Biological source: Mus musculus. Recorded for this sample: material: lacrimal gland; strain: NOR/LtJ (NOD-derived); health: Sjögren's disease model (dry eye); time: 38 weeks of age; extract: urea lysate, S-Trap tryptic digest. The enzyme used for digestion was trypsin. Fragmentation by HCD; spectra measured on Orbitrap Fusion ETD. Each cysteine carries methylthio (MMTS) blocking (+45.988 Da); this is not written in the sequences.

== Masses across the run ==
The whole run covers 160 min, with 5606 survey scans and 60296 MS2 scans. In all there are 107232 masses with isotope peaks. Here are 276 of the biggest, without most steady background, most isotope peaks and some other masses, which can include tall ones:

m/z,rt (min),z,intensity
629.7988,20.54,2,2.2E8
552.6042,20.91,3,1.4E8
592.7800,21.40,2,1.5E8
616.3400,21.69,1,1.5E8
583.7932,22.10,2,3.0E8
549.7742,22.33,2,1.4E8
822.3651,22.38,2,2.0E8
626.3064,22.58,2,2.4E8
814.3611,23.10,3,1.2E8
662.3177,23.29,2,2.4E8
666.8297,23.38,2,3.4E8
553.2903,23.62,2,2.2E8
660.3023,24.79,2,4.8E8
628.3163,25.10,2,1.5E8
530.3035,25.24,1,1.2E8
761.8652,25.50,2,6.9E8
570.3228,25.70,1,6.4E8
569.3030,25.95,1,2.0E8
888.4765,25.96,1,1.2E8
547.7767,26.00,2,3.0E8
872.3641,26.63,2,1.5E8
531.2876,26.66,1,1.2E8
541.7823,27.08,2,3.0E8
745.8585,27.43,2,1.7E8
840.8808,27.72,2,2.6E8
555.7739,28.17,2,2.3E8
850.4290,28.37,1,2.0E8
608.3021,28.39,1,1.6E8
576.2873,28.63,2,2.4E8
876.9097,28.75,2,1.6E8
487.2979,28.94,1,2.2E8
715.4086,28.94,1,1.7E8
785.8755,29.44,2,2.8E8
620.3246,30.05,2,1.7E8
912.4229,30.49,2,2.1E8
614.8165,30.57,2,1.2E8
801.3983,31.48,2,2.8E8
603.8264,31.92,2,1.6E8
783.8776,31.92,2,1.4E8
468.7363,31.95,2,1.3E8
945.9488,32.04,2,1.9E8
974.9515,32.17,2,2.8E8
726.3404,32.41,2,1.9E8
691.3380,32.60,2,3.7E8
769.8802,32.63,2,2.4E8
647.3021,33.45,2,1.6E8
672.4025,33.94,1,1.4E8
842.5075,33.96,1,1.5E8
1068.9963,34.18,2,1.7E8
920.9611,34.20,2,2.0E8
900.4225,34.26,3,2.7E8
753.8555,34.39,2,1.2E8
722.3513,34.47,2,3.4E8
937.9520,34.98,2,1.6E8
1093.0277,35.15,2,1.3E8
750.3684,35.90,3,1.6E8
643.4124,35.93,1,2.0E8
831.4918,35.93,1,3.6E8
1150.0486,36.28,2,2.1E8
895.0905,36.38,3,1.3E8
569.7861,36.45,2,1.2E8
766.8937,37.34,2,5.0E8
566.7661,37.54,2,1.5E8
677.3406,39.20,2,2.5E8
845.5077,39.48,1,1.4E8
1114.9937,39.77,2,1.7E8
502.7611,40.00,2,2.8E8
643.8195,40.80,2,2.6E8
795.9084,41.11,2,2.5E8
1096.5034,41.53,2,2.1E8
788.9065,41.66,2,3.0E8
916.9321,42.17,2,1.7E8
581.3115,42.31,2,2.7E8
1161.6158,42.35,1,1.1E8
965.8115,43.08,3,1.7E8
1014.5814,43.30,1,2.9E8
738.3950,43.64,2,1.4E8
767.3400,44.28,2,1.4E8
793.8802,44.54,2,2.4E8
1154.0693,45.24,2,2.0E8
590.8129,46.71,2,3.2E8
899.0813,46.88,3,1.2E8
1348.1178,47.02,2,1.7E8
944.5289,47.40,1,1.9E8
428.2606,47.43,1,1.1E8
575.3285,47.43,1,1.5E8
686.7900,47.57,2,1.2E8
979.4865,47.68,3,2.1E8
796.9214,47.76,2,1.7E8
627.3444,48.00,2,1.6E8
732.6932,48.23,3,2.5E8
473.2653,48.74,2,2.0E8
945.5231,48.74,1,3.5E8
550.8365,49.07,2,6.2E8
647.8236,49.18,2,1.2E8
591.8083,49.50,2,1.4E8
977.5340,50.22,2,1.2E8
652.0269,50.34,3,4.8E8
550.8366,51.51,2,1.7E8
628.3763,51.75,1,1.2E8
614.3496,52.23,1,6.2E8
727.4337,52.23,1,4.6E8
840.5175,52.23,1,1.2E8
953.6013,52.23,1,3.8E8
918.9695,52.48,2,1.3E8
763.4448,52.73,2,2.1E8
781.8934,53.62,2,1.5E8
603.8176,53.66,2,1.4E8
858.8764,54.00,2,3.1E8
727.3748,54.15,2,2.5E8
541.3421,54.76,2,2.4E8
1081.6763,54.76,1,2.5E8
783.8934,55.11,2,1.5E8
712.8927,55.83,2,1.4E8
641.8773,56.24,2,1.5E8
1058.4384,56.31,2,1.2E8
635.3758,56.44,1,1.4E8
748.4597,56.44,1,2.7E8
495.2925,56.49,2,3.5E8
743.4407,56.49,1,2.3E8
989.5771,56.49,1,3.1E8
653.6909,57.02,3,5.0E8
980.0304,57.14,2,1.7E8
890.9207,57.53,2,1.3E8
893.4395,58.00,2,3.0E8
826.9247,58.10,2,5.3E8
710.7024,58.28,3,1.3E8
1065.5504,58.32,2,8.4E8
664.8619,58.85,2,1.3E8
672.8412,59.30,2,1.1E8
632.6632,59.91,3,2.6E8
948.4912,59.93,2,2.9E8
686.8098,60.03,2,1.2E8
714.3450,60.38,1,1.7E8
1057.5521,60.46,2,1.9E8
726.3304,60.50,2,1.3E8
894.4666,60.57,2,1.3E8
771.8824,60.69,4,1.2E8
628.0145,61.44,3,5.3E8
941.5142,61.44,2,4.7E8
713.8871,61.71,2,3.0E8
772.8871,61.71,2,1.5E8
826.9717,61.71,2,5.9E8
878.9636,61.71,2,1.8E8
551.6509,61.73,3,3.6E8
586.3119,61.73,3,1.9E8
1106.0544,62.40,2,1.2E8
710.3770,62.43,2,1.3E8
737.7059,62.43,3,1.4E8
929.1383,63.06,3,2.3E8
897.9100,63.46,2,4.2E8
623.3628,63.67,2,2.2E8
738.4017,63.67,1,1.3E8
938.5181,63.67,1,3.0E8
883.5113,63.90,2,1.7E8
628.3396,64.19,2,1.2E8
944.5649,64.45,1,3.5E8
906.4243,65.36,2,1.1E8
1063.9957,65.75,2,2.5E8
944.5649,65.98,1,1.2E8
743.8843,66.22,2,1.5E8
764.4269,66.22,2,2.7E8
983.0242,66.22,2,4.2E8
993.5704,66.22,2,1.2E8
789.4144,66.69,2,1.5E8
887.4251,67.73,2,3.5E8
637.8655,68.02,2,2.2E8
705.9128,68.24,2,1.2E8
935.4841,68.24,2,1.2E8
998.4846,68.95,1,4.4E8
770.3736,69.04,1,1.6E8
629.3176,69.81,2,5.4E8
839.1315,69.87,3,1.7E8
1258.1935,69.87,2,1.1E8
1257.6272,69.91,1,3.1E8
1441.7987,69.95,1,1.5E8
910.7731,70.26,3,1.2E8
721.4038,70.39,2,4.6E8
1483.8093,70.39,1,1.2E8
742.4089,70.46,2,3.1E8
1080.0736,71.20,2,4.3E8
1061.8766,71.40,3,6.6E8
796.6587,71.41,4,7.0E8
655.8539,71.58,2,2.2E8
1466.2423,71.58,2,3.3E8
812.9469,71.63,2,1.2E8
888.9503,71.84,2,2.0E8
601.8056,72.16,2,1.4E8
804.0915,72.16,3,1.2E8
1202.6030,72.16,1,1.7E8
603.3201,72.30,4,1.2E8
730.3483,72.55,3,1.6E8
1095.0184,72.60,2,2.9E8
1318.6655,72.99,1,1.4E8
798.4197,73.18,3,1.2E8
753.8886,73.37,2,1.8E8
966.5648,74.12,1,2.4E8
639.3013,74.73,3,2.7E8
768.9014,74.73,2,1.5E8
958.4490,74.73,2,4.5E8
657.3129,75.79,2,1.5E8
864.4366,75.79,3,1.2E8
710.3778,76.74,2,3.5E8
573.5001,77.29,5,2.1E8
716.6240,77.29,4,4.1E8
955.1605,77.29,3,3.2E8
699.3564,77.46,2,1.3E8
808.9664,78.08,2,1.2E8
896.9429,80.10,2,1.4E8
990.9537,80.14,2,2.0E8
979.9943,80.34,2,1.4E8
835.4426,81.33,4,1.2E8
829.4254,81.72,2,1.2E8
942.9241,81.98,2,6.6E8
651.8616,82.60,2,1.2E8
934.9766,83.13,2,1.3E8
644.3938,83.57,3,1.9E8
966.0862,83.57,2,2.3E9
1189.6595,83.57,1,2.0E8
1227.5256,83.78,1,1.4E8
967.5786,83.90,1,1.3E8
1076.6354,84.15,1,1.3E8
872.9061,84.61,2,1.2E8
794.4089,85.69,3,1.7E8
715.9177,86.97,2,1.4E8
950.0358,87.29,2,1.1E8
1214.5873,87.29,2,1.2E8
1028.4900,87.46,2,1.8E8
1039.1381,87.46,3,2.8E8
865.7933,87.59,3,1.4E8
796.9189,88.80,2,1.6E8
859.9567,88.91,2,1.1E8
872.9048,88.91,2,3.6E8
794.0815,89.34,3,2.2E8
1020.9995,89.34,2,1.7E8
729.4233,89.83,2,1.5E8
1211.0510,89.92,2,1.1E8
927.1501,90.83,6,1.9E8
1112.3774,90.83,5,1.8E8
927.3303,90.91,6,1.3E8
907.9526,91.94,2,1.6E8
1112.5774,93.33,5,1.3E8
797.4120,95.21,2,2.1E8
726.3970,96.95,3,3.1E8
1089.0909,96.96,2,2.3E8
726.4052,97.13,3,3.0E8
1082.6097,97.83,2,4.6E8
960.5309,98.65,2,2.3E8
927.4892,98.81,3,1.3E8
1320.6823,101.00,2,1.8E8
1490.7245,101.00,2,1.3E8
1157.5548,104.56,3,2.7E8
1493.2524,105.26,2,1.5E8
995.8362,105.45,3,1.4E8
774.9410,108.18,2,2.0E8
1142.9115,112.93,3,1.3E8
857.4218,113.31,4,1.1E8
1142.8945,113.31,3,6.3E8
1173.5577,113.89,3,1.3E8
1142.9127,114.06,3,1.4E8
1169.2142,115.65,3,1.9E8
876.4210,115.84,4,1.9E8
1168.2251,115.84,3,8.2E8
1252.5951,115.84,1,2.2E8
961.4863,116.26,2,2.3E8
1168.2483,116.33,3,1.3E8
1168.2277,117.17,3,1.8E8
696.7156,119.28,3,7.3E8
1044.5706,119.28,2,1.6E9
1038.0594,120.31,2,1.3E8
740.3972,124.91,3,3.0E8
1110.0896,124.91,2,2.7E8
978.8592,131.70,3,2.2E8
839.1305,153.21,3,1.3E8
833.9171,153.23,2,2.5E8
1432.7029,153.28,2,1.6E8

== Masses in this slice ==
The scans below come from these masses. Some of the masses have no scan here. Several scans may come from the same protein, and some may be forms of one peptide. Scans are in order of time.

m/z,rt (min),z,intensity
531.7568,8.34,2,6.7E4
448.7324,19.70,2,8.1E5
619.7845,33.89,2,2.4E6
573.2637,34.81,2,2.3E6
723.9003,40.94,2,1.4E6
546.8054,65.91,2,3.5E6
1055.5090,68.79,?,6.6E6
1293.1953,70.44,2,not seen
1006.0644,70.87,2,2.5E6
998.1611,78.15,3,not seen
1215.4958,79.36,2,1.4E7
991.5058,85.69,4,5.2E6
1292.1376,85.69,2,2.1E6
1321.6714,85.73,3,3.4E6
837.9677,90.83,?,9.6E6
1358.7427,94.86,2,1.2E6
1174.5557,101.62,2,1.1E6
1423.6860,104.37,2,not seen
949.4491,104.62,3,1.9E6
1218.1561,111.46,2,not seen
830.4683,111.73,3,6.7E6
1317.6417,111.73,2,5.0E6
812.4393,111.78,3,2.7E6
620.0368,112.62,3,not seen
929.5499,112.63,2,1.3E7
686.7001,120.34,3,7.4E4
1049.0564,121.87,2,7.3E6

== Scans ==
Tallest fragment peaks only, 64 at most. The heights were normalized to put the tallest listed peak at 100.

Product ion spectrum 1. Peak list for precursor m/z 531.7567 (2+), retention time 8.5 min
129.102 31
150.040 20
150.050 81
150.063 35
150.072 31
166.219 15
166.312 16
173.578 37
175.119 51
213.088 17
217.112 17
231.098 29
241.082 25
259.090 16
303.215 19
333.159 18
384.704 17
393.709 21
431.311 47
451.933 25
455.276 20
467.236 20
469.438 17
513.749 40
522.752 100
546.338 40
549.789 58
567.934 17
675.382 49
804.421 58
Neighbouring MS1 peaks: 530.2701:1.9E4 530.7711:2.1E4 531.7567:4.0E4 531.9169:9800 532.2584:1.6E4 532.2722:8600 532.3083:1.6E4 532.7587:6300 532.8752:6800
Ions assigned:
* 175.119 = y1
* 231.098 = a2
* 241.082 = b2-H2O
* 259.090 = b2
* 303.215 = y2
* 393.709 = y6-H2O(2+)
* 431.311 = y3
* 467.236 = y7(2+)
* 522.752 = p-H2O(2+)
* 546.338 = y4
* 675.382 = y5
* 804.421 = y6
ID: EEEEDKKR
Est. probability: 99%
Protein: Calreticulin (Calr, P14211)

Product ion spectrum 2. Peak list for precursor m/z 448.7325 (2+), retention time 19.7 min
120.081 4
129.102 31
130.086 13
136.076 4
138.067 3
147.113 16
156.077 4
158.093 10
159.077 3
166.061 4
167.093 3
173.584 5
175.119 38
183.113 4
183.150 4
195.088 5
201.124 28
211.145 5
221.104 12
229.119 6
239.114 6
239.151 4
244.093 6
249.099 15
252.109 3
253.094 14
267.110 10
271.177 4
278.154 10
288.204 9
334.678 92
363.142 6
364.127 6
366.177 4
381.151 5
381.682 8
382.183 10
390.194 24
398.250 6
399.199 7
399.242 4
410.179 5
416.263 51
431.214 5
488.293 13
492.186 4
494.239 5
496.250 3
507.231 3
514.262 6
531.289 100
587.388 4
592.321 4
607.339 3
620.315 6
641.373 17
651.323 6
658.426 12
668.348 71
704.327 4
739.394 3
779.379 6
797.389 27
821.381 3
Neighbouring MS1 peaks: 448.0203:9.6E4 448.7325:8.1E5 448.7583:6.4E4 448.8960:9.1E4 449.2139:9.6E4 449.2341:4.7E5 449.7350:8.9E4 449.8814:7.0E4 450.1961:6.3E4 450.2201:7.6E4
Ions assigned:
* 158.093 = y1-NH3
* 175.119 = y1
* 201.124 = a2
* 229.119 = b2
* 239.114 = int. EH-CO
* 244.093 = int. DQ
* 249.099 = int. EH-H2O
* 253.094 = int. HD
* 267.110 = int. EH
* 271.177 = y2-NH3
* 288.204 = y2
* 334.678 = y5(2+)
* 366.177 = b3
* 381.151 = int. HDQ
* 390.194 = y6-H2O(2+)
* 398.250 = y3-H2O
* 399.199 = y6(2+)
* 416.263 = y3
* 494.239 = int. HDQL
* 514.262 = y4-NH3
* 531.289 = y4
* 651.323 = y5-NH3
* 668.348 = y5
* 779.379 = y6-H2O
* 797.389 = y6
ID: VEHDQLR
Est. probability: 99%
Protein: Antigen peptide transporter 2 (Tap2, P36371)

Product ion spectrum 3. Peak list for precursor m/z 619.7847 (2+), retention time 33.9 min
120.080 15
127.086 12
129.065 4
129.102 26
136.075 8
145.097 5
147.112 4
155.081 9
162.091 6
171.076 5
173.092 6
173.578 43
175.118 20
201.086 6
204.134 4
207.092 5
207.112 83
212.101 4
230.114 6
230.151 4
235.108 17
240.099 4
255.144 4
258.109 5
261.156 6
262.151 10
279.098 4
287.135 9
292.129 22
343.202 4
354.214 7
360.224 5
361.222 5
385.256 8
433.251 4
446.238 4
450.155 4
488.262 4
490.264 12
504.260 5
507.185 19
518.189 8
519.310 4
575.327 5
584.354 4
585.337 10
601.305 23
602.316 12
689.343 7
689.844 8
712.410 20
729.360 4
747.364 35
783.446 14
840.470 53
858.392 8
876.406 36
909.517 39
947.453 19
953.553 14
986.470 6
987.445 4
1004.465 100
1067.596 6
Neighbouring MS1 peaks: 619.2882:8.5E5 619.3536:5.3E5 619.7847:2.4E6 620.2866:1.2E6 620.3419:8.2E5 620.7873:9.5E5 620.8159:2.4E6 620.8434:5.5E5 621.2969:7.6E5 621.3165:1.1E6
Ions assigned:
* 120.080 = imm. F
* 129.065 = int. GA
* 173.092 = int. AE-CO
* 175.118 = y1
* 201.086 = int. AE
* 207.112 = a2
* 230.114 = int. EQ-CO
* 235.108 = b2
* 240.099 = int. EQ-H2O
* 258.109 = int. EQ
* 262.151 = y2
* 292.129 = b3
* 361.222 = y3
* 490.264 = y4
* 729.360 = y6-H2O
* 747.364 = y6
* 858.392 = y7-H2O
* 876.406 = y7
* 987.445 = y9-NH3
* 1004.465 = y9
ID: SFGAEEQEVSR
Est. probability: 99%
Protein: a variant or close relative of Antigen peptide transporter 2 (Tap2, P36371)

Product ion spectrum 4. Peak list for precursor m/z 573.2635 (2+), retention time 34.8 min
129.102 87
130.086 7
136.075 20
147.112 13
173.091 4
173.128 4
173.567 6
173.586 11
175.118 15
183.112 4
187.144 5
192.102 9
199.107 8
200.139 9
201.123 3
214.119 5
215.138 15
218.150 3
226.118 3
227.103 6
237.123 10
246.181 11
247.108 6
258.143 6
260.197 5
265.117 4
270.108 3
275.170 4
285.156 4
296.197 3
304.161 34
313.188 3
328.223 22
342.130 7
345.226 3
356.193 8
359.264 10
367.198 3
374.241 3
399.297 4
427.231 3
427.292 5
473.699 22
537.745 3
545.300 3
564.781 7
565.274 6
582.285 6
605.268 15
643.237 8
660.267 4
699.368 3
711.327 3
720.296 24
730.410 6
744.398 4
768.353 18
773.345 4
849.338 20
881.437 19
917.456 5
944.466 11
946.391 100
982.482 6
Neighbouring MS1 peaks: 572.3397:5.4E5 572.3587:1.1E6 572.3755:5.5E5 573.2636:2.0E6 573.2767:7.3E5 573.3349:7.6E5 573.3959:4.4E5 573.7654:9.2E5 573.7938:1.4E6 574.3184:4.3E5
Ions assigned:
* 175.118 = y1
* 183.112 = b2-NH3
* 200.139 = b2
* 304.161 = y2
* 342.130 = int. PED
* 473.699 = y7(2+)
* 537.745 = y8(2+)
* 605.268 = y4
* 643.237 = int. PEDWD
* 720.296 = y5
* 849.338 = y6
* 946.391 = y7
ID: AKPEDWDER
Est. probability: 99%
Protein: Calreticulin (Calr, P14211)

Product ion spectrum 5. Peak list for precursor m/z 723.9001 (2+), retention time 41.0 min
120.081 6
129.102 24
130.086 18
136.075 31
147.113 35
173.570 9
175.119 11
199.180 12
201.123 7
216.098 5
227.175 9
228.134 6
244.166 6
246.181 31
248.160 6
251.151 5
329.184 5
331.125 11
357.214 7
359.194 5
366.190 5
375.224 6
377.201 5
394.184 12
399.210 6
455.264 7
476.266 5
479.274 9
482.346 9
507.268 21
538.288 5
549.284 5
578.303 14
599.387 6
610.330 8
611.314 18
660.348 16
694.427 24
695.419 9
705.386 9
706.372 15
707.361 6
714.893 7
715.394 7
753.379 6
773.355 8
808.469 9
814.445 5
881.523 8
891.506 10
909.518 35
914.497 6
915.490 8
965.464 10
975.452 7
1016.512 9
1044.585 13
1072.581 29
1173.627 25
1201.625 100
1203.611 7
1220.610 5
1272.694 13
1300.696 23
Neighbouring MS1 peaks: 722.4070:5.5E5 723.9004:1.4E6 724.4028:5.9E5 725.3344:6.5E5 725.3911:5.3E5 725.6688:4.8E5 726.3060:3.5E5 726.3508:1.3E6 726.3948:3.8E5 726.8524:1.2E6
Ions assigned:
* 129.102 = y1-H2O
* 130.086 = y1-NH3
* 136.075 = imm. Y
* 147.113 = y1
* 199.180 = a2
* 216.098 = int. NT
* 227.175 = b2
* 246.181 = y2
* 331.125 = int. DNT
* 357.214 = y3-H2O
* 375.224 = y3
* 455.264 = b8(2+)
* 482.346 = b4
* 538.288 = y4
* 694.427 = b6
* 714.893 = p-H2O(2+)
* 715.394 = p-NH3(2+)
* 753.379 = y6
* 808.469 = b7
* 881.523 = a8
* 891.506 = b8-H2O
* 909.518 = b8
* 965.464 = y8
* 1044.585 = a9
* 1072.581 = b9
* 1173.627 = a10
* 1201.625 = b10
* 1203.611 = y10-NH3
* 1272.694 = a11
* 1300.696 = b11
ID: LIVRPDNTYEVK
Est. probability: 99%
Protein: Calreticulin (Calr, P14211)

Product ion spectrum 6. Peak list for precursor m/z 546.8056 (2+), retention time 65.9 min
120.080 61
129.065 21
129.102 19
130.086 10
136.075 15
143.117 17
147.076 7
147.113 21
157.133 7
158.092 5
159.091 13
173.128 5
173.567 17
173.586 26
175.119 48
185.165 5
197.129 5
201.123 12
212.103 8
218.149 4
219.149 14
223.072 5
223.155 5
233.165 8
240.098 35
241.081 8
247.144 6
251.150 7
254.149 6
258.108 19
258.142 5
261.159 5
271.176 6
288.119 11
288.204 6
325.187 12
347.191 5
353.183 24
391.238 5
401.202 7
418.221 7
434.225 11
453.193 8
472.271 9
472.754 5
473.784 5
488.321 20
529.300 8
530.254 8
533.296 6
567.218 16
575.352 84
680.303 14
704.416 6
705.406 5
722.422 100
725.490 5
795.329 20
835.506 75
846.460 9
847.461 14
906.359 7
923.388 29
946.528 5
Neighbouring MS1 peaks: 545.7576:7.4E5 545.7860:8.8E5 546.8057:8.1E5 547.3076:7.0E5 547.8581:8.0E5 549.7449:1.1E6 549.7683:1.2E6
Ions assigned:
* 120.080 = imm. F
* 158.092 = y1-NH3
* 173.128 = int. SL-CO
* 175.119 = y1
* 201.123 = int. SL
* 233.165 = int. LF-CO
* 240.098 = b2-H2O
* 241.081 = b2-NH3
* 258.108 = b2
* 261.159 = int. LF
* 271.176 = y2-NH3
* 288.204 = y2
* 353.183 = b3-H2O
* 488.321 = y4
* 575.352 = y5
* 704.416 = y6-H2O
* 722.422 = y6
* 835.506 = y7
ID: EQLFSSLLR
Est. probability: 99%
Protein: Antigen peptide transporter 2 (Tap2, P36371)

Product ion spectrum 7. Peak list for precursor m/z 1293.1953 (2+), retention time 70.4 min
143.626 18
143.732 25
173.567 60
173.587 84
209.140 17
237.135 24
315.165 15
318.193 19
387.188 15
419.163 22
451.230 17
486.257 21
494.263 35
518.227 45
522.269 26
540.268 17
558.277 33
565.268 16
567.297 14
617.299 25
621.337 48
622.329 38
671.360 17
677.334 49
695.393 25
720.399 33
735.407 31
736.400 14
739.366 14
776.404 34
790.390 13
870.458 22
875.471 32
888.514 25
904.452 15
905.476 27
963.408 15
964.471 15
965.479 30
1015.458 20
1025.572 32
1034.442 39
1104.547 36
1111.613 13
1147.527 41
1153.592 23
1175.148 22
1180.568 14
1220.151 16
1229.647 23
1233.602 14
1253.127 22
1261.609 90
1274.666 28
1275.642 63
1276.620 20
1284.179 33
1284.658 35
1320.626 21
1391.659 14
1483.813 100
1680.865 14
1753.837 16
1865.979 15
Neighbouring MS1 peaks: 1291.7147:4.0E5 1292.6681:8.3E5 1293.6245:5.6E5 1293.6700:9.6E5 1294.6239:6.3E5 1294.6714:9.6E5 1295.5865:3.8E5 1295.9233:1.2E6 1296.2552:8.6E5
Ions assigned:
* 209.140 = a2
* 237.135 = b2
* 318.193 = b3-H2O
* 451.230 = b4
* 522.269 = b5
* 621.337 = b6
* 720.399 = b7
* 888.514 = y10
* 905.476 = b9
* 1025.572 = y11
* 1104.547 = b23-H2O(2+)
* 1284.179 = p-NH3(2+)
ID: HVVDAVVNAANENLLHGSGLAGSLVK selected as M+1
Est. probability: 80%
Protein: Protein mono-ADP-ribosyltransferase PARP9 (Parp9, Q8CAS9), if the peptide is right

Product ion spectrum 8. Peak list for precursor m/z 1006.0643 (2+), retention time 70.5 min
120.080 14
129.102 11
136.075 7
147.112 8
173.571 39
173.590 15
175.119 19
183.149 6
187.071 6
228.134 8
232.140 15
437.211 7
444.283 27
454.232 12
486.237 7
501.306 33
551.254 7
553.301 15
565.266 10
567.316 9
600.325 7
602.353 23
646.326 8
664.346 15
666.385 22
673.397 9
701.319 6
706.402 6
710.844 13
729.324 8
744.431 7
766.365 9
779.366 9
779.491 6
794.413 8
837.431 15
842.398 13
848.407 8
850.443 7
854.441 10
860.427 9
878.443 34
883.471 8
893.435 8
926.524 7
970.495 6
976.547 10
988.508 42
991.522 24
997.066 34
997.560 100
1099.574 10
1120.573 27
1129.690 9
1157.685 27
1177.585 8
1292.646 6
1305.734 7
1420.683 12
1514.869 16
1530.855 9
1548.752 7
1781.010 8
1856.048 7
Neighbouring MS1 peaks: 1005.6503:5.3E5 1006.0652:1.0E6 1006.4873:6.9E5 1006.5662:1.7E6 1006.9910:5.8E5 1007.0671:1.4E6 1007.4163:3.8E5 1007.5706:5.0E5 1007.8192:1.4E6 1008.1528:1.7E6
Ions assigned:
* 175.119 = y1
* 232.140 = y2
* 486.237 = int. WLEG
* 567.316 = y10-H2O(2+)
* 706.402 = b6
* 837.431 = y7-NH3
* 854.441 = y7
* 997.066 = p-H2O(2+)
* 997.560 = p-NH3(2+)
* 1129.690 = a11
* 1157.685 = b11
* 1305.734 = y12
* 1530.855 = y14
ID: RPNLPQPGILAPPWLEGR
Est. probability: 90%
Protein: a variant or close relative of Antigen peptide transporter 2 (Tap2, P36371)

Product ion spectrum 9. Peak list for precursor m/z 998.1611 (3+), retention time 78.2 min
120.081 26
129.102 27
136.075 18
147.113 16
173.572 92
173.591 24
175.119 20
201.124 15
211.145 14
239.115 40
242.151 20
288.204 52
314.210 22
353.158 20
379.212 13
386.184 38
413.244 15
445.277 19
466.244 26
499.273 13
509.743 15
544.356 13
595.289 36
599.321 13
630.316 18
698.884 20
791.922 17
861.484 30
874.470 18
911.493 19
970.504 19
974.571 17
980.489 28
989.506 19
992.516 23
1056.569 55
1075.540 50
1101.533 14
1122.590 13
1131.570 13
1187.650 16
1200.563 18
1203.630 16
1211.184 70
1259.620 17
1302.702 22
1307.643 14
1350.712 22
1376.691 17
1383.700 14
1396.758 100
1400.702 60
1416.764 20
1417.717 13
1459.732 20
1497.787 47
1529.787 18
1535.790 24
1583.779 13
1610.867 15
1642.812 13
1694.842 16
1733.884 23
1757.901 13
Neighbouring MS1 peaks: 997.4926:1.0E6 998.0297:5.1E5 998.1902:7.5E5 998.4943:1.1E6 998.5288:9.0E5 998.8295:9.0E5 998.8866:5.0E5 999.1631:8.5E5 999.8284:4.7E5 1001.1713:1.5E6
Ions assigned:
* 129.102 = y1-H2O
* 147.113 = y1
* 242.151 = b2
* 379.212 = b3
* 445.277 = y4
* 466.244 = b4
* 544.356 = y5
* 630.316 = b11(2+)
* 861.484 = y8
* 974.571 = y9
* 1131.570 = b10
* 1259.620 = b11
* 1307.643 = y24(2+)
* 1535.790 = y14
* 1733.884 = y16
ID: IQHSITAQDHQPTPDSCIISMVVGQLK
Est. probability: 90%
Protein: Nuclear transport factor 2 (Nutf2, P61971)

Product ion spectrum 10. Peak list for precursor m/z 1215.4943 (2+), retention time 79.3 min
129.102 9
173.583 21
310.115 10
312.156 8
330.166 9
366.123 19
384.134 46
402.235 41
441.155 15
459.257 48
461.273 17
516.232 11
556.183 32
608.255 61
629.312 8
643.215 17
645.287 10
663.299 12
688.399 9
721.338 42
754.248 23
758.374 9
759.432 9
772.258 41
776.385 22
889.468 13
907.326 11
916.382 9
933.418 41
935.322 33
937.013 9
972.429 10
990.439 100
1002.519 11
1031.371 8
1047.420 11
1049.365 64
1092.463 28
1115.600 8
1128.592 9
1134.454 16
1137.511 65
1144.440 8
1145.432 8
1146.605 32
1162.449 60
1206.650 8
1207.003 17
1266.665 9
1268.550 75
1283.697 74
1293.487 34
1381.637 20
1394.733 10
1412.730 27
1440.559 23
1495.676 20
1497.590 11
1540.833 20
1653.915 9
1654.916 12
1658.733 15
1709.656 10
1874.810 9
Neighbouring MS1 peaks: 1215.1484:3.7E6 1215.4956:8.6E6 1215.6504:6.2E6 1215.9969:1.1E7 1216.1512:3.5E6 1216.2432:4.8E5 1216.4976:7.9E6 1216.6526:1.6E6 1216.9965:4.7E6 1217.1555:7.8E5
Ions assigned:
* 129.102 = y1-H2O
* 310.115 = int. HGD
* 366.123 = b3-H2O
* 384.134 = b3
* 402.235 = y4
* 441.155 = b4
* 459.257 = y5
* 556.183 = b5
* 608.255 = y6
* 643.215 = b6
* 721.338 = y7
* 754.248 = b7-H2O
* 772.258 = b7
* 907.326 = a8
* 933.418 = y9
* 935.322 = b8
* 972.429 = y10-H2O
* 990.439 = y10
* 1049.365 = b9
* 1092.463 = y20(2+)
* 1134.454 = a10
* 1137.511 = y11
* 1144.440 = b10-H2O
* 1145.432 = b10-NH3
* 1162.449 = b10
* 1268.550 = y12
* 1293.487 = b11
* 1381.637 = y13
* 1440.559 = b12
* 1495.676 = y14
* 1497.590 = b13
* 1658.733 = y15
* 1709.656 = b15
* 1874.810 = y17
ID: DMHGDSEYNIMFGPDICGPGTK
Est. probability: 99%
Protein: Calreticulin (Calr, P14211)

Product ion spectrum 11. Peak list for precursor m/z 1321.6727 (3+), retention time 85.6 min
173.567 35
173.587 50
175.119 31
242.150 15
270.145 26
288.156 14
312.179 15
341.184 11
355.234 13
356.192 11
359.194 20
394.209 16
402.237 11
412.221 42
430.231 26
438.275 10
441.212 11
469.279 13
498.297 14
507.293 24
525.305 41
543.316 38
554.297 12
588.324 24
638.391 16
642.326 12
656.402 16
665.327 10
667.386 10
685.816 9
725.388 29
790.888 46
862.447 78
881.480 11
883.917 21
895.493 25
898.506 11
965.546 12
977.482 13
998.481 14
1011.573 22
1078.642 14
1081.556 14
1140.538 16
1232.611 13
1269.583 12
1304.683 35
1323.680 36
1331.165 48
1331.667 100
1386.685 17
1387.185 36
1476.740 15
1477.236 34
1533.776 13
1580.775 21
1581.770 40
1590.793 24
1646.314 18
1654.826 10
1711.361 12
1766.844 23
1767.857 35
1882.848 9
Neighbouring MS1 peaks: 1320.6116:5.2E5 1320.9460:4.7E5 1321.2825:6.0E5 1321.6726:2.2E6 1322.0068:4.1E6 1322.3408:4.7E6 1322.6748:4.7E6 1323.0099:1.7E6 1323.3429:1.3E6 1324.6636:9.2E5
Ions assigned:
* 175.119 = y1
* 242.150 = int. LQ
* 270.145 = b3-H2O
* 288.156 = b3
* 312.179 = y2
* 341.184 = b4-H2O
* 355.234 = int. LLQ
* 356.192 = int. LQN
* 359.194 = b4
* 402.237 = a5
* 412.221 = b5-H2O
* 430.231 = b5
* 441.212 = int. PTGGQ
* 469.279 = int. LLQN
* 525.305 = b6-H2O
* 543.316 = b6
* 554.297 = int. PTGGQL
* 588.324 = y4
* 638.391 = b7-H2O
* 656.402 = b7
* 685.816 = y10(2+)
* 725.388 = y5
* 790.888 = y12(2+)
* 862.447 = y6
* 881.480 = b9-NH3
* 883.917 = y14(2+)
* 898.506 = b9
* 977.482 = y7
* 1140.538 = y8
* 1269.583 = y9
* 1331.165 = y23(2+)
* 1331.667 = y23(2+) M+1
* 1386.685 = y24-NH3(2+)
* 1387.185 = y24-NH3(2+) M+1
* 1476.740 = y25(2+)
* 1477.236 = y25(2+) M+1
* 1580.775 = y12
* 1581.770 = y27-NH3(2+)
* 1766.844 = y14
* 1767.857 = y14 M+1
ID: STVAALLQNLYQPTGGQLLLDGEPLTEYDHHYLHR
Est. probability: 99%
Protein: Antigen peptide transporter 2 (Tap2, P36371)

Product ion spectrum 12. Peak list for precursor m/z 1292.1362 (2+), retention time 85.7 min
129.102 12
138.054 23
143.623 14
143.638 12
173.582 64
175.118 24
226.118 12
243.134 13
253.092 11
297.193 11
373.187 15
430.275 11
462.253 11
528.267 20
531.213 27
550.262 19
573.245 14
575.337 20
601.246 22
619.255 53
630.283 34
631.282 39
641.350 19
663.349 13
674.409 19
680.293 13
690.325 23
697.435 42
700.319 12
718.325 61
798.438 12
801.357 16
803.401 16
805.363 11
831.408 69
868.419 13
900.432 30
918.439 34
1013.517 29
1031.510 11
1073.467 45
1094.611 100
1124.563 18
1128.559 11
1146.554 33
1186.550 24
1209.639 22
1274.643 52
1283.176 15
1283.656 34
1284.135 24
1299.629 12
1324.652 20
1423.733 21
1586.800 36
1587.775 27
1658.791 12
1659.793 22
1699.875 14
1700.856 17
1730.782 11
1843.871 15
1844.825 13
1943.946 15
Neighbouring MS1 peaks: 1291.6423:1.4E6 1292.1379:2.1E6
Ions assigned:
* 175.118 = y1
* 243.134 = b2
* 528.267 = b5
* 631.282 = y5
* 641.350 = b6
* 1073.467 = y11
* 1186.550 = y12
* 1299.629 = y13
* 1658.791 = y17
* 1659.793 = y17 M+1
* 1843.871 = y19
ID: LEVDAIVNAANSSLLGGGGVDGCIHR
Est. probability: 90%
Protein: ADP-ribose glycohydrolase MACROD1 (Macrod1, Q922B1)

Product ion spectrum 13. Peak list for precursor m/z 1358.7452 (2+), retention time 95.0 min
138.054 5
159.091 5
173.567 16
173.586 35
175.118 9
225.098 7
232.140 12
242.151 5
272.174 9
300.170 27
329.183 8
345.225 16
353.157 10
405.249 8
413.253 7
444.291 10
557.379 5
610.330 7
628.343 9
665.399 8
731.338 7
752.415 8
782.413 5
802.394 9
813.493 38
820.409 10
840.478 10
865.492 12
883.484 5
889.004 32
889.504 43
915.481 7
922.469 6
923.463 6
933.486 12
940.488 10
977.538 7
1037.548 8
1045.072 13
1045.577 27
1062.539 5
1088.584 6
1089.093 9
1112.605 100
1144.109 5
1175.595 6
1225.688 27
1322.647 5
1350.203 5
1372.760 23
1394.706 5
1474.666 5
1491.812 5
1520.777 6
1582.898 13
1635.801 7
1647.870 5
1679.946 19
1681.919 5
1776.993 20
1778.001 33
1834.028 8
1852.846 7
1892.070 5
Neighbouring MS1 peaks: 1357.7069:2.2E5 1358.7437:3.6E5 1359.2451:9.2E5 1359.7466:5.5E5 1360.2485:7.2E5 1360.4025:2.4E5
Ions assigned:
* 159.091 = imm. W
* 175.118 = y1
* 232.140 = y2
* 242.151 = int. LQ
* 272.174 = a2
* 300.170 = b2
* 329.183 = int. LQS
* 345.225 = y3
* 405.249 = int. PPPI
* 413.253 = b3
* 444.291 = y4
* 557.379 = y5
* 610.330 = b5-H2O
* 628.343 = b5
* 665.399 = int. PPPIFL
* 813.493 = y8
* 840.478 = y16(2+)
* 889.004 = y17(2+)
* 889.504 = y17(2+) M+1
* 922.469 = b9-H2O
* 923.463 = b9-NH3
* 940.488 = b9
* 1037.548 = b10
* 1045.072 = y21(2+)
* 1045.577 = y21(2+) M+1
* 1088.584 = y22(2+)
* 1089.093 = y22(2+) M+1
* 1112.605 = y11
* 1144.109 = y23-NH3(2+)
* 1225.688 = y12
* 1372.760 = y13
* 1491.812 = b14
* 1582.898 = y15
* 1679.946 = y16
* 1776.993 = y17
* 1778.001 = y17 M+1
* 1834.028 = y18
ID: LWLQSPTGGPPPIFLPSDGQALVLGR
Est. probability: 99%
Protein: Bifunctional polynucleotide phosphatase/kinase (Pnkp, Q9JLV6)

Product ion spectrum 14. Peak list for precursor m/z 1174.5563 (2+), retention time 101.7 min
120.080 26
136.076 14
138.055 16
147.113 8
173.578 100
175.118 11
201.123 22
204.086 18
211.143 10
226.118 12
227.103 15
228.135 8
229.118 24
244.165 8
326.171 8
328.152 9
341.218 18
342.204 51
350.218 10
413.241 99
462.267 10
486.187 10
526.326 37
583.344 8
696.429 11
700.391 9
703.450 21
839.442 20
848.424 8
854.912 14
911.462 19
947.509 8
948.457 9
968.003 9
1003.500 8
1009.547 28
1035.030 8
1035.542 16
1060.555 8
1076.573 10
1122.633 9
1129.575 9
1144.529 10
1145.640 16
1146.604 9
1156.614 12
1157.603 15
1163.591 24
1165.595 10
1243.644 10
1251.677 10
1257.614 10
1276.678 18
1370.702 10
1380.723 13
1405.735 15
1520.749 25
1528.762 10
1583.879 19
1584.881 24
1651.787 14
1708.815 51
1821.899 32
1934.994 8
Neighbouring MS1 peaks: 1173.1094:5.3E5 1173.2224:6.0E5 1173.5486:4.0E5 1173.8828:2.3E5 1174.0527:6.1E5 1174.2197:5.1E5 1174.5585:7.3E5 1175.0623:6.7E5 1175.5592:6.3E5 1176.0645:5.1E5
Ions assigned:
* 120.080 = imm. F
* 147.113 = y1
* 839.442 = y8
* 1009.547 = y10
* 1122.633 = y11
* 1251.677 = y12
* 1380.723 = y13
ID: FNSDFEDIEEIGLGGFGQVFK
Est. probability: 90%
Protein: Interferon-induced, double-stranded RNA-activated protein kinase (Eif2ak2, Q03963)

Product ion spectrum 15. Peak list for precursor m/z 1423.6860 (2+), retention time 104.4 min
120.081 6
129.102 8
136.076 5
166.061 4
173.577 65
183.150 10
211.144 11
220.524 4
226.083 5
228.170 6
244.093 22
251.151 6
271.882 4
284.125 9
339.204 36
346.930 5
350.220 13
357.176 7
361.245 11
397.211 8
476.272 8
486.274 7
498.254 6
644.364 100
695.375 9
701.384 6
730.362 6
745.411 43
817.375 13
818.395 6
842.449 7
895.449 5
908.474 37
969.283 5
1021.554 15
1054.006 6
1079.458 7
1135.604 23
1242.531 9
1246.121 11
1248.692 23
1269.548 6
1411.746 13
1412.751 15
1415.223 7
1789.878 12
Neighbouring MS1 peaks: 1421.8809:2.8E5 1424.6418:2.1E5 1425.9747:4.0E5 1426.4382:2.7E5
Ions assigned:
* 120.081 = imm. F
* 129.102 = y1-H2O
* 136.076 = imm. Y
* 183.150 = int. IP-CO
* 211.144 = int. IP
* 226.083 = b2-H2O
* 244.093 = b2
* 284.125 = int. PAD
* 339.204 = int. PLQ
* 357.176 = b3
* 361.245 = y3
* 397.211 = int. PADL
* 476.272 = y4
* 486.274 = int. PLQF
* 498.254 = int. PADLT
* 644.364 = y6
* 695.375 = b6
* 745.411 = y7
* 842.449 = b7
* 908.474 = y8
* 1021.554 = y9
* 1135.604 = y10
* 1248.692 = y11
* 1411.746 = y12
* 1412.751 = y12 M+1
ID: ENIPLQFSEDCLYLNIYTPADLTK
Est. probability: 99%
Protein: Carboxylesterase 1D (Ces1d, Q8VCT4)

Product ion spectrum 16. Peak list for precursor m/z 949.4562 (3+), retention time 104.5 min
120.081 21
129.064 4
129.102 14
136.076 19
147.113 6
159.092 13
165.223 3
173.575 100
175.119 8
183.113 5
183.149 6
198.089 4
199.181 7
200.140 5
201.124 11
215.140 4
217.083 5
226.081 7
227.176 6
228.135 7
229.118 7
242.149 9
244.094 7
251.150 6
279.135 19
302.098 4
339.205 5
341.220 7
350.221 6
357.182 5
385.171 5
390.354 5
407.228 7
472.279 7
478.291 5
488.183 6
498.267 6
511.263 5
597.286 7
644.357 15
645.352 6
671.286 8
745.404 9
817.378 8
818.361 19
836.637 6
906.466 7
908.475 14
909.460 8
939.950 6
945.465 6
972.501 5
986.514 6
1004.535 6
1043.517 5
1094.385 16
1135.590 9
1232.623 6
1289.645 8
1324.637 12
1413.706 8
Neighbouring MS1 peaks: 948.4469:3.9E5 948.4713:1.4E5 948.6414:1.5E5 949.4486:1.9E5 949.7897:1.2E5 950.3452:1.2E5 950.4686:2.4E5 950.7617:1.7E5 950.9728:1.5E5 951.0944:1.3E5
The same neutral mass as scan 15, in a different charge state and at about the same time. Shared peaks include that scan's b2, b3, y6, y7, y8 and y10.
Ions assigned:
* 120.081 = imm. F
* 129.102 = y1-H2O
* 136.076 = imm. Y
* 147.113 = y1
* 226.081 = b2-H2O
* 244.094 = b2
* 339.205 = int. PLQ
* 341.220 = int. LNI
* 357.182 = b3
* 385.171 = int. TPAD
* 644.357 = y6
* 745.404 = y7
* 908.475 = y8
* 1004.535 = y9-NH3
* 1135.590 = y10
ID: ENIPLQFSEDCLYLNIYTPADLTK
Est. probability: 90%
Protein: Carboxylesterase 1D (Ces1d, Q8VCT4)

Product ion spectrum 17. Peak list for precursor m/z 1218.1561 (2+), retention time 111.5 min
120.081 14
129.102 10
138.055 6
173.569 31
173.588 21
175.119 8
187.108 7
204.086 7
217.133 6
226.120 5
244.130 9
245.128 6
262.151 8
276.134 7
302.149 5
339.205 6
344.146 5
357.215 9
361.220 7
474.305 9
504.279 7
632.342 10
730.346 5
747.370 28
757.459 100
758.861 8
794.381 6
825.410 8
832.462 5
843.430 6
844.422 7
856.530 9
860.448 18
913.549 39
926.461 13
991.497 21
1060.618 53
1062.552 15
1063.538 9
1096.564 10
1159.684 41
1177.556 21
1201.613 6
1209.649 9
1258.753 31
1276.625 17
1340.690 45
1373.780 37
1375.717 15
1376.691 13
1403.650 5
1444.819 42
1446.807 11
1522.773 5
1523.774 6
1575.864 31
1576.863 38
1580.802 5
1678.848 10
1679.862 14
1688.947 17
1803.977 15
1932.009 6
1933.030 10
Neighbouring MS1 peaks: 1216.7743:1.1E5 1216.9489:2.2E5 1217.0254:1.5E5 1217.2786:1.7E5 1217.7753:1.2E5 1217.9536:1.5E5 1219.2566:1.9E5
Ions assigned:
* 120.081 = imm. F
* 175.119 = y1
* 187.108 = int. SV
* 226.120 = b2-H2O
* 244.130 = b2
* 245.128 = y2-NH3
* 262.151 = y2
* 276.134 = int. FQ
* 339.205 = b3-H2O
* 357.215 = b3
* 361.220 = y3
* 474.305 = y4
* 504.279 = b4
* 632.342 = b5
* 730.346 = b6-NH3
* 747.370 = b6
* 757.459 = y7
* 832.462 = a7
* 843.430 = b7-NH3
* 856.530 = y8
* 860.448 = b7
* 913.549 = y9
* 991.497 = b8
* 1060.618 = y10
* 1159.684 = y11
* 1177.556 = b10
* 1209.649 = p-NH3(2+)
* 1258.753 = y12
* 1276.625 = b11
* 1373.780 = y13
* 1444.819 = y14
* 1522.773 = b13
* 1523.774 = b13 M+1
* 1575.864 = y15
* 1576.863 = y15 M+1
* 1678.848 = b15
* 1679.862 = b15 M+1
* 1688.947 = y16
* 1803.977 = y17
ID: KDLFQDLMADVVFGVPSVIVSR
Est. probability: 99%
Protein: Carboxylesterase 1D (Ces1d, Q8VCT4)

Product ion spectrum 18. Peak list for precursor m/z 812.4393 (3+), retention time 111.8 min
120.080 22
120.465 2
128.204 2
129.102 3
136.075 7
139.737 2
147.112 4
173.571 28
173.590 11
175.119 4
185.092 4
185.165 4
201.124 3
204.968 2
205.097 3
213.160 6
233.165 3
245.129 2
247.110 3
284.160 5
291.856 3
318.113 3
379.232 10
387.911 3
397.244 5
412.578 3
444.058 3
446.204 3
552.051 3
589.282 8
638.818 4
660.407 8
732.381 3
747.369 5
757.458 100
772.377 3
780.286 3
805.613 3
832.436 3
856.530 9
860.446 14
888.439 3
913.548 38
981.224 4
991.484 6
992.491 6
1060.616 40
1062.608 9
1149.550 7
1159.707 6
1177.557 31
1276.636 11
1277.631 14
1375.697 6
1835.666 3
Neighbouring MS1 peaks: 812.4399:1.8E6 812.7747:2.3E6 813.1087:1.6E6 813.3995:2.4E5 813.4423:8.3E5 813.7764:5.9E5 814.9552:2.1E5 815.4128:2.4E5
Same neutral mass as scan 17, at another charge and at about the same time. The peaks in common include that scan's b8, b10, b11, y1, y7, y8, y9 and y10.
Ions assigned:
* 120.080 = imm. F
* 175.119 = y1
* 185.092 = int. PS
* 185.165 = int. VI-CO
* 205.097 = int. FG
* 213.160 = int. VI
* 284.160 = int. VPS
* 318.113 = int. MAD
* 379.232 = y7(2+)
* 397.244 = int. PSVI
* 589.282 = b10(2+)
* 638.818 = b11(2+)
* 660.407 = y6
* 747.369 = b6
* 757.458 = y7
* 856.530 = y8
* 860.446 = b7
* 913.548 = y9
* 991.484 = b8
* 992.491 = b8 M+1
* 1060.616 = y10
* 1177.557 = b10
* 1276.636 = b11
* 1277.631 = b11 M+1
* 1375.697 = b12
ID: KDLFQDLMADVVFGVPSVIVSR
Est. probability: 99%
Protein: Carboxylesterase 1D (Ces1d, Q8VCT4)

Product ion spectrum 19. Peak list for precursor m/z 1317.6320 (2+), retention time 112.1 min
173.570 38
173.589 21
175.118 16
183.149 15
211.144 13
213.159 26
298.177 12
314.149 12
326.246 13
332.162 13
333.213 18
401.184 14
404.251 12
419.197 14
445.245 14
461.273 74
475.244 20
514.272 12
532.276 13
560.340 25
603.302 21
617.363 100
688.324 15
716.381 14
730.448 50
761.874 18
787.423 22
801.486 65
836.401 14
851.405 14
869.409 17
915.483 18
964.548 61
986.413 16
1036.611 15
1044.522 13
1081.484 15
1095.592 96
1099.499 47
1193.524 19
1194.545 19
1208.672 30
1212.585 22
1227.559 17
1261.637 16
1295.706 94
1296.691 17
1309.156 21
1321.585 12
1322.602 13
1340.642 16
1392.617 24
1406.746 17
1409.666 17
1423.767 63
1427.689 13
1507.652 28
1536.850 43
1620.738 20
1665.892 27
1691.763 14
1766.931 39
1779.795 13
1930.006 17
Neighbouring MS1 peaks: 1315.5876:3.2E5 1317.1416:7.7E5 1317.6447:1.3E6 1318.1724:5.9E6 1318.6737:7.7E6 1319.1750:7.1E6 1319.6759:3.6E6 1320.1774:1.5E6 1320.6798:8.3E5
Ions assigned:
* 175.118 = y1
* 213.159 = b2
* 326.246 = b3
* 475.244 = y3
* 603.302 = y4
* 716.381 = y5
* 787.423 = y6
* 915.483 = y7
* 1044.522 = y8
* 1193.524 = y9
* 1321.585 = y10
* 1392.617 = y11
* 1507.652 = y12
* 1620.738 = y13
* 1691.763 = y14
ID: VLILDEATSALDAQCEQALQNWR selected as M+1
Est. probability: 99%
Protein: Antigen peptide transporter 2 (Tap2, P36371)

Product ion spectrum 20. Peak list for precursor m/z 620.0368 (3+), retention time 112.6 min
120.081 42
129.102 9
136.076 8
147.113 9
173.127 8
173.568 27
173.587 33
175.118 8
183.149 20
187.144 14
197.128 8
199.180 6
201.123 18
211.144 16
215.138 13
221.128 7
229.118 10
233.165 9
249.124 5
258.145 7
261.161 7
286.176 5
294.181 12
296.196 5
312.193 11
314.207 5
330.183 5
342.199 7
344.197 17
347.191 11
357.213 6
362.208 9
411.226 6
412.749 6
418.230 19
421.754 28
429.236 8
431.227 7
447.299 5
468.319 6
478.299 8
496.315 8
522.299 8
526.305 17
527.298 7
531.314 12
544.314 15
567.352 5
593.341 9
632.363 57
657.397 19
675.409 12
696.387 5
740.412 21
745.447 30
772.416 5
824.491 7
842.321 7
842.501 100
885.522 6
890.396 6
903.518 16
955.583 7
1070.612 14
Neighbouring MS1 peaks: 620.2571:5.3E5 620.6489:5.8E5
Ions assigned:
* 120.081 = imm. F
* 129.102 = y1-H2O
* 147.113 = y1
* 173.127 = int. LS-CO
* 183.149 = int. LP-CO
* 187.144 = a2
* 197.128 = b2-H2O
* 201.123 = int. LS
* 211.144 = int. LP
* 215.138 = b2
* 221.128 = int. TF-CO
* 229.118 = int. LD
* 233.165 = int. FL-CO
* 249.124 = int. TF
* 258.145 = y2-H2O
* 261.161 = int. FL
* 286.176 = int. TIA
* 294.181 = int. PLT-H2O
* 296.196 = int. LSL-H2O
* 312.193 = int. PLT
* 314.207 = int. LSL
* 344.197 = b3-H2O
* 347.191 = y3
* 357.213 = int. TIAA
* 362.208 = b3
* 412.749 = y8-H2O(2+)
* 418.230 = y4
* 421.754 = y8(2+)
* 429.236 = int. SLLD
* 478.299 = y9(2+)
* 496.315 = int. PLTIA
* 527.298 = y10-NH3(2+)
* 531.314 = y5
* 544.314 = b5-H2O
* 567.352 = int. PLTIAA
* 632.363 = y6
* 657.397 = b6-H2O
* 675.409 = b6
* 745.447 = y7
* 824.491 = y8-H2O
* 842.501 = y8
* 903.518 = b8
* 955.583 = y9
* 1070.612 = y10
ID: LTFLSLLDLPLTIAAEK
Est. probability: 99%
Protein: Antigen peptide transporter 2 (Tap2, P36371)

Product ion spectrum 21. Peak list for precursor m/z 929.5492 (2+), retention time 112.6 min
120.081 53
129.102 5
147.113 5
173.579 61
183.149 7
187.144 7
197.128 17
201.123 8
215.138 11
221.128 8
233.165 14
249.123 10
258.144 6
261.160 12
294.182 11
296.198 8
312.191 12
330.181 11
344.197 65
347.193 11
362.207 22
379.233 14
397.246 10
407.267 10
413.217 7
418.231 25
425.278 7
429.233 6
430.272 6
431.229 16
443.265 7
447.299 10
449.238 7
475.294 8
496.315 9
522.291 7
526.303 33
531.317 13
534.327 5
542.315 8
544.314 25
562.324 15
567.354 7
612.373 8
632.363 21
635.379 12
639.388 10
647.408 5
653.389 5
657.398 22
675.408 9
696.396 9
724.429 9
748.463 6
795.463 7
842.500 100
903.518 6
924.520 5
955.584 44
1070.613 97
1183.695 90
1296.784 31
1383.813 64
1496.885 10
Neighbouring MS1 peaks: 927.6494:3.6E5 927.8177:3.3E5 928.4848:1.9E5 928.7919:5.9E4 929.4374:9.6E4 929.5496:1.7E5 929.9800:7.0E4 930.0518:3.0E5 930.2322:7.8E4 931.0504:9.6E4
Same neutral mass as scan 20, in a different charge state and at about the same time. The peaks in common include scan 20's y1, y3, y4, y5, y6, y8, y9 and y10.
Ions assigned:
* 120.081 = imm. F
* 129.102 = y1-H2O
* 147.113 = y1
* 187.144 = a2
* 197.128 = b2-H2O
* 201.123 = int. LS
* 215.138 = b2
* 221.128 = int. TF-CO
* 233.165 = int. FL-CO
* 249.123 = int. TF
* 258.144 = y2-H2O
* 261.160 = int. FL
* 294.182 = int. PLT-H2O
* 312.191 = int. PLT
* 344.197 = b3-H2O
* 347.193 = y3
* 362.207 = b3
* 418.231 = y4
* 425.278 = int. LPLT
* 429.233 = int. SLLD
* 447.299 = a4
* 449.238 = int. TFLS
* 475.294 = b4
* 496.315 = int. PLTIA
* 531.317 = y5
* 534.327 = a5
* 544.314 = b5-H2O
* 562.324 = b5
* 567.354 = int. PLTIAA
* 632.363 = y6
* 657.398 = b6-H2O
* 675.408 = b6
* 842.500 = y8
* 903.518 = b8
* 955.584 = y9
* 1070.613 = y10
* 1183.695 = y11
* 1296.784 = y12
* 1383.813 = y13
* 1496.885 = y14
ID: LTFLSLLDLPLTIAAEK
Est. probability: 99%
Protein: Antigen peptide transporter 2 (Tap2, P36371)

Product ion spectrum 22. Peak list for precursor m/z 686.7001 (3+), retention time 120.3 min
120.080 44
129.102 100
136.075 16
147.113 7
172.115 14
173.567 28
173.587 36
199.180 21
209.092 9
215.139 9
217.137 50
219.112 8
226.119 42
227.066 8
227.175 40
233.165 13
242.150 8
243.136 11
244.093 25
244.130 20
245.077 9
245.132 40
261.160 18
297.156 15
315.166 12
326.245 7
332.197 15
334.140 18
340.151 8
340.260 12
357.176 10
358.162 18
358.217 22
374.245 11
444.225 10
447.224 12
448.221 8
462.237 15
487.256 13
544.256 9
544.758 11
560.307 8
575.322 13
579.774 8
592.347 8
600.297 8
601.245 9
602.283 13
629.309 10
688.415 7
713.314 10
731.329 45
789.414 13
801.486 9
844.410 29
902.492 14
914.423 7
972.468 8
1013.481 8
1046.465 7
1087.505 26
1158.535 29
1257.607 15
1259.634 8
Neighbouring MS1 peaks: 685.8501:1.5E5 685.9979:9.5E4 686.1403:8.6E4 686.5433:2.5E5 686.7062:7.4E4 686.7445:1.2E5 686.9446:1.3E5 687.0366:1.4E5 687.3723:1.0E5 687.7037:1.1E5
Ions assigned: nothing assigned
ID: no peptide assigned

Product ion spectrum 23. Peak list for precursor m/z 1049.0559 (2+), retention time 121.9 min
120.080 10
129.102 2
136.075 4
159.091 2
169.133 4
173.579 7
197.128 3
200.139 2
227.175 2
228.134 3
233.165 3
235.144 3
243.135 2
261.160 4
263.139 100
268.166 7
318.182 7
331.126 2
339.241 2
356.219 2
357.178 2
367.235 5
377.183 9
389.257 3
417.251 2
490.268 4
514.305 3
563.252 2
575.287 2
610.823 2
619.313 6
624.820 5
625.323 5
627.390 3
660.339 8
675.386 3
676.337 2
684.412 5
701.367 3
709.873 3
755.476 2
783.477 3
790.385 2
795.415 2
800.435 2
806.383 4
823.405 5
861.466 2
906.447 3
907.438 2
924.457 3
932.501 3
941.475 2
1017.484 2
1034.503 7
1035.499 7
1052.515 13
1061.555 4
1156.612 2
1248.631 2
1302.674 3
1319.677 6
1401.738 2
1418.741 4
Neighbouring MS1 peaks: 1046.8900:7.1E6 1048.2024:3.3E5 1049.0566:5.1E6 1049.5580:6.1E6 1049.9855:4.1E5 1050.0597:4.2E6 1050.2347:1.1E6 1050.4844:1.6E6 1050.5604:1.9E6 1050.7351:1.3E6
Ions assigned:
* 120.080 = imm. F
* 136.075 = imm. Y
* 169.133 = int. PV-CO
* 197.128 = int. PV
* 200.139 = int. NL-CO
* 228.134 = int. NL
* 233.165 = int. FL-CO
* 235.144 = a2
* 243.135 = int. LE
* 261.160 = int. FL
* 263.139 = b2
* 268.166 = int. PVA
* 318.182 = int. AVF
* 357.178 = int. NLE
* 367.235 = int. PVAV
* 377.183 = b3
* 417.251 = int. VAVF
* 490.268 = b4
* 514.305 = int. PVAVF
* 619.313 = b5
* 627.390 = int. PVAVFL
* 676.337 = b6
* 795.415 = a7
* 806.383 = b7-NH3
* 823.405 = b7
* 906.447 = b8-H2O
* 907.438 = b8-NH3
* 924.457 = b8
* 1034.503 = b9-H2O
* 1035.499 = b9-NH3
* 1052.515 = b9
* 1248.631 = b11
* 1319.677 = b12
* 1401.738 = b13-NH3
* 1418.741 = b13
ID: YVNLEGFTQPVAVFLGVPF
Est. probability: 99%
Protein: Carboxylesterase 1D (Ces1d, Q8VCT4)

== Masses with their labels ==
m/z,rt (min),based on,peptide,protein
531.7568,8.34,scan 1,EEEEDKKR,Calr
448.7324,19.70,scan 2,VEHDQLR,Tap2
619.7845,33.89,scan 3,SFGAEEQEVSR,a variant or close relative of Tap2
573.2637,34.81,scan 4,AKPEDWDER,Calr
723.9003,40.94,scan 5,LIVRPDNTYEVK,Calr
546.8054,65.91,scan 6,EQLFSSLLR,Tap2
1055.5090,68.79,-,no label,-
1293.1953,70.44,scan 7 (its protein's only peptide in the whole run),HVVDAVVNAANENLLHGSGLAGSLVK selected as M+1 (uncertain),"Parp9, if the peptide is right (rests on one peptide)"
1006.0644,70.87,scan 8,RPNLPQPGILAPPWLEGR,a variant or close relative of Tap2
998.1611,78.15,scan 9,IQHSITAQDHQPTPDSCIISMVVGQLK,Nutf2
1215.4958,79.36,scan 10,DMHGDSEYNIMFGPDICGPGTK,Calr
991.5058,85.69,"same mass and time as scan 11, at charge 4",STVAALLQNLYQPTGGQLLLDGEPLTEYDHHYLHR,Tap2
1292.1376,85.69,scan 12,LEVDAIVNAANSSLLGGGGVDGCIHR,Macrod1
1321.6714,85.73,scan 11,STVAALLQNLYQPTGGQLLLDGEPLTEYDHHYLHR,Tap2
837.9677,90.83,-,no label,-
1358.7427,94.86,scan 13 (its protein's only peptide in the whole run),LWLQSPTGGPPPIFLPSDGQALVLGR,Pnkp (rests on one peptide)
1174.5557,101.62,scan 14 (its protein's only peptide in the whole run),FNSDFEDIEEIGLGGFGQVFK,Eif2ak2 (rests on one peptide)
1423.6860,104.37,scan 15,ENIPLQFSEDCLYLNIYTPADLTK,Ces1d
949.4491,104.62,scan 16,ENIPLQFSEDCLYLNIYTPADLTK,Ces1d
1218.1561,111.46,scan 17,KDLFQDLMADVVFGVPSVIVSR,Ces1d
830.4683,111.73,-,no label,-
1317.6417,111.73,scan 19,VLILDEATSALDAQCEQALQNWR selected as M+1,Tap2
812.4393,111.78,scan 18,KDLFQDLMADVVFGVPSVIVSR,Ces1d
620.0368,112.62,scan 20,LTFLSLLDLPLTIAAEK,Tap2
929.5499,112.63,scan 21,LTFLSLLDLPLTIAAEK,Tap2
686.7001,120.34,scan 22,no label,-
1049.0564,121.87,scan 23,YVNLEGFTQPVAVFLGVPF,Ces1d

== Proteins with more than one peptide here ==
- Scans 1, 4, 5 and 10: 4 peptides of Calreticulin (Calr, P14211). These scans cover residues 121-142, 174-185, 214-222 and 369-376 of its 416 residues.
- Scans 2, 3, 6, 8, 11, 19, 20 and 21: 7 peptides of Antigen peptide transporter 2 (Tap2, P36371) or of its close relatives.
- Scans 15, 16, 17, 18 and 23: 3 peptides of Carboxylesterase 1D (Ces1d, Q8VCT4). These scans cover residues 37-55, 106-129 and 412-433 of its 565 residues.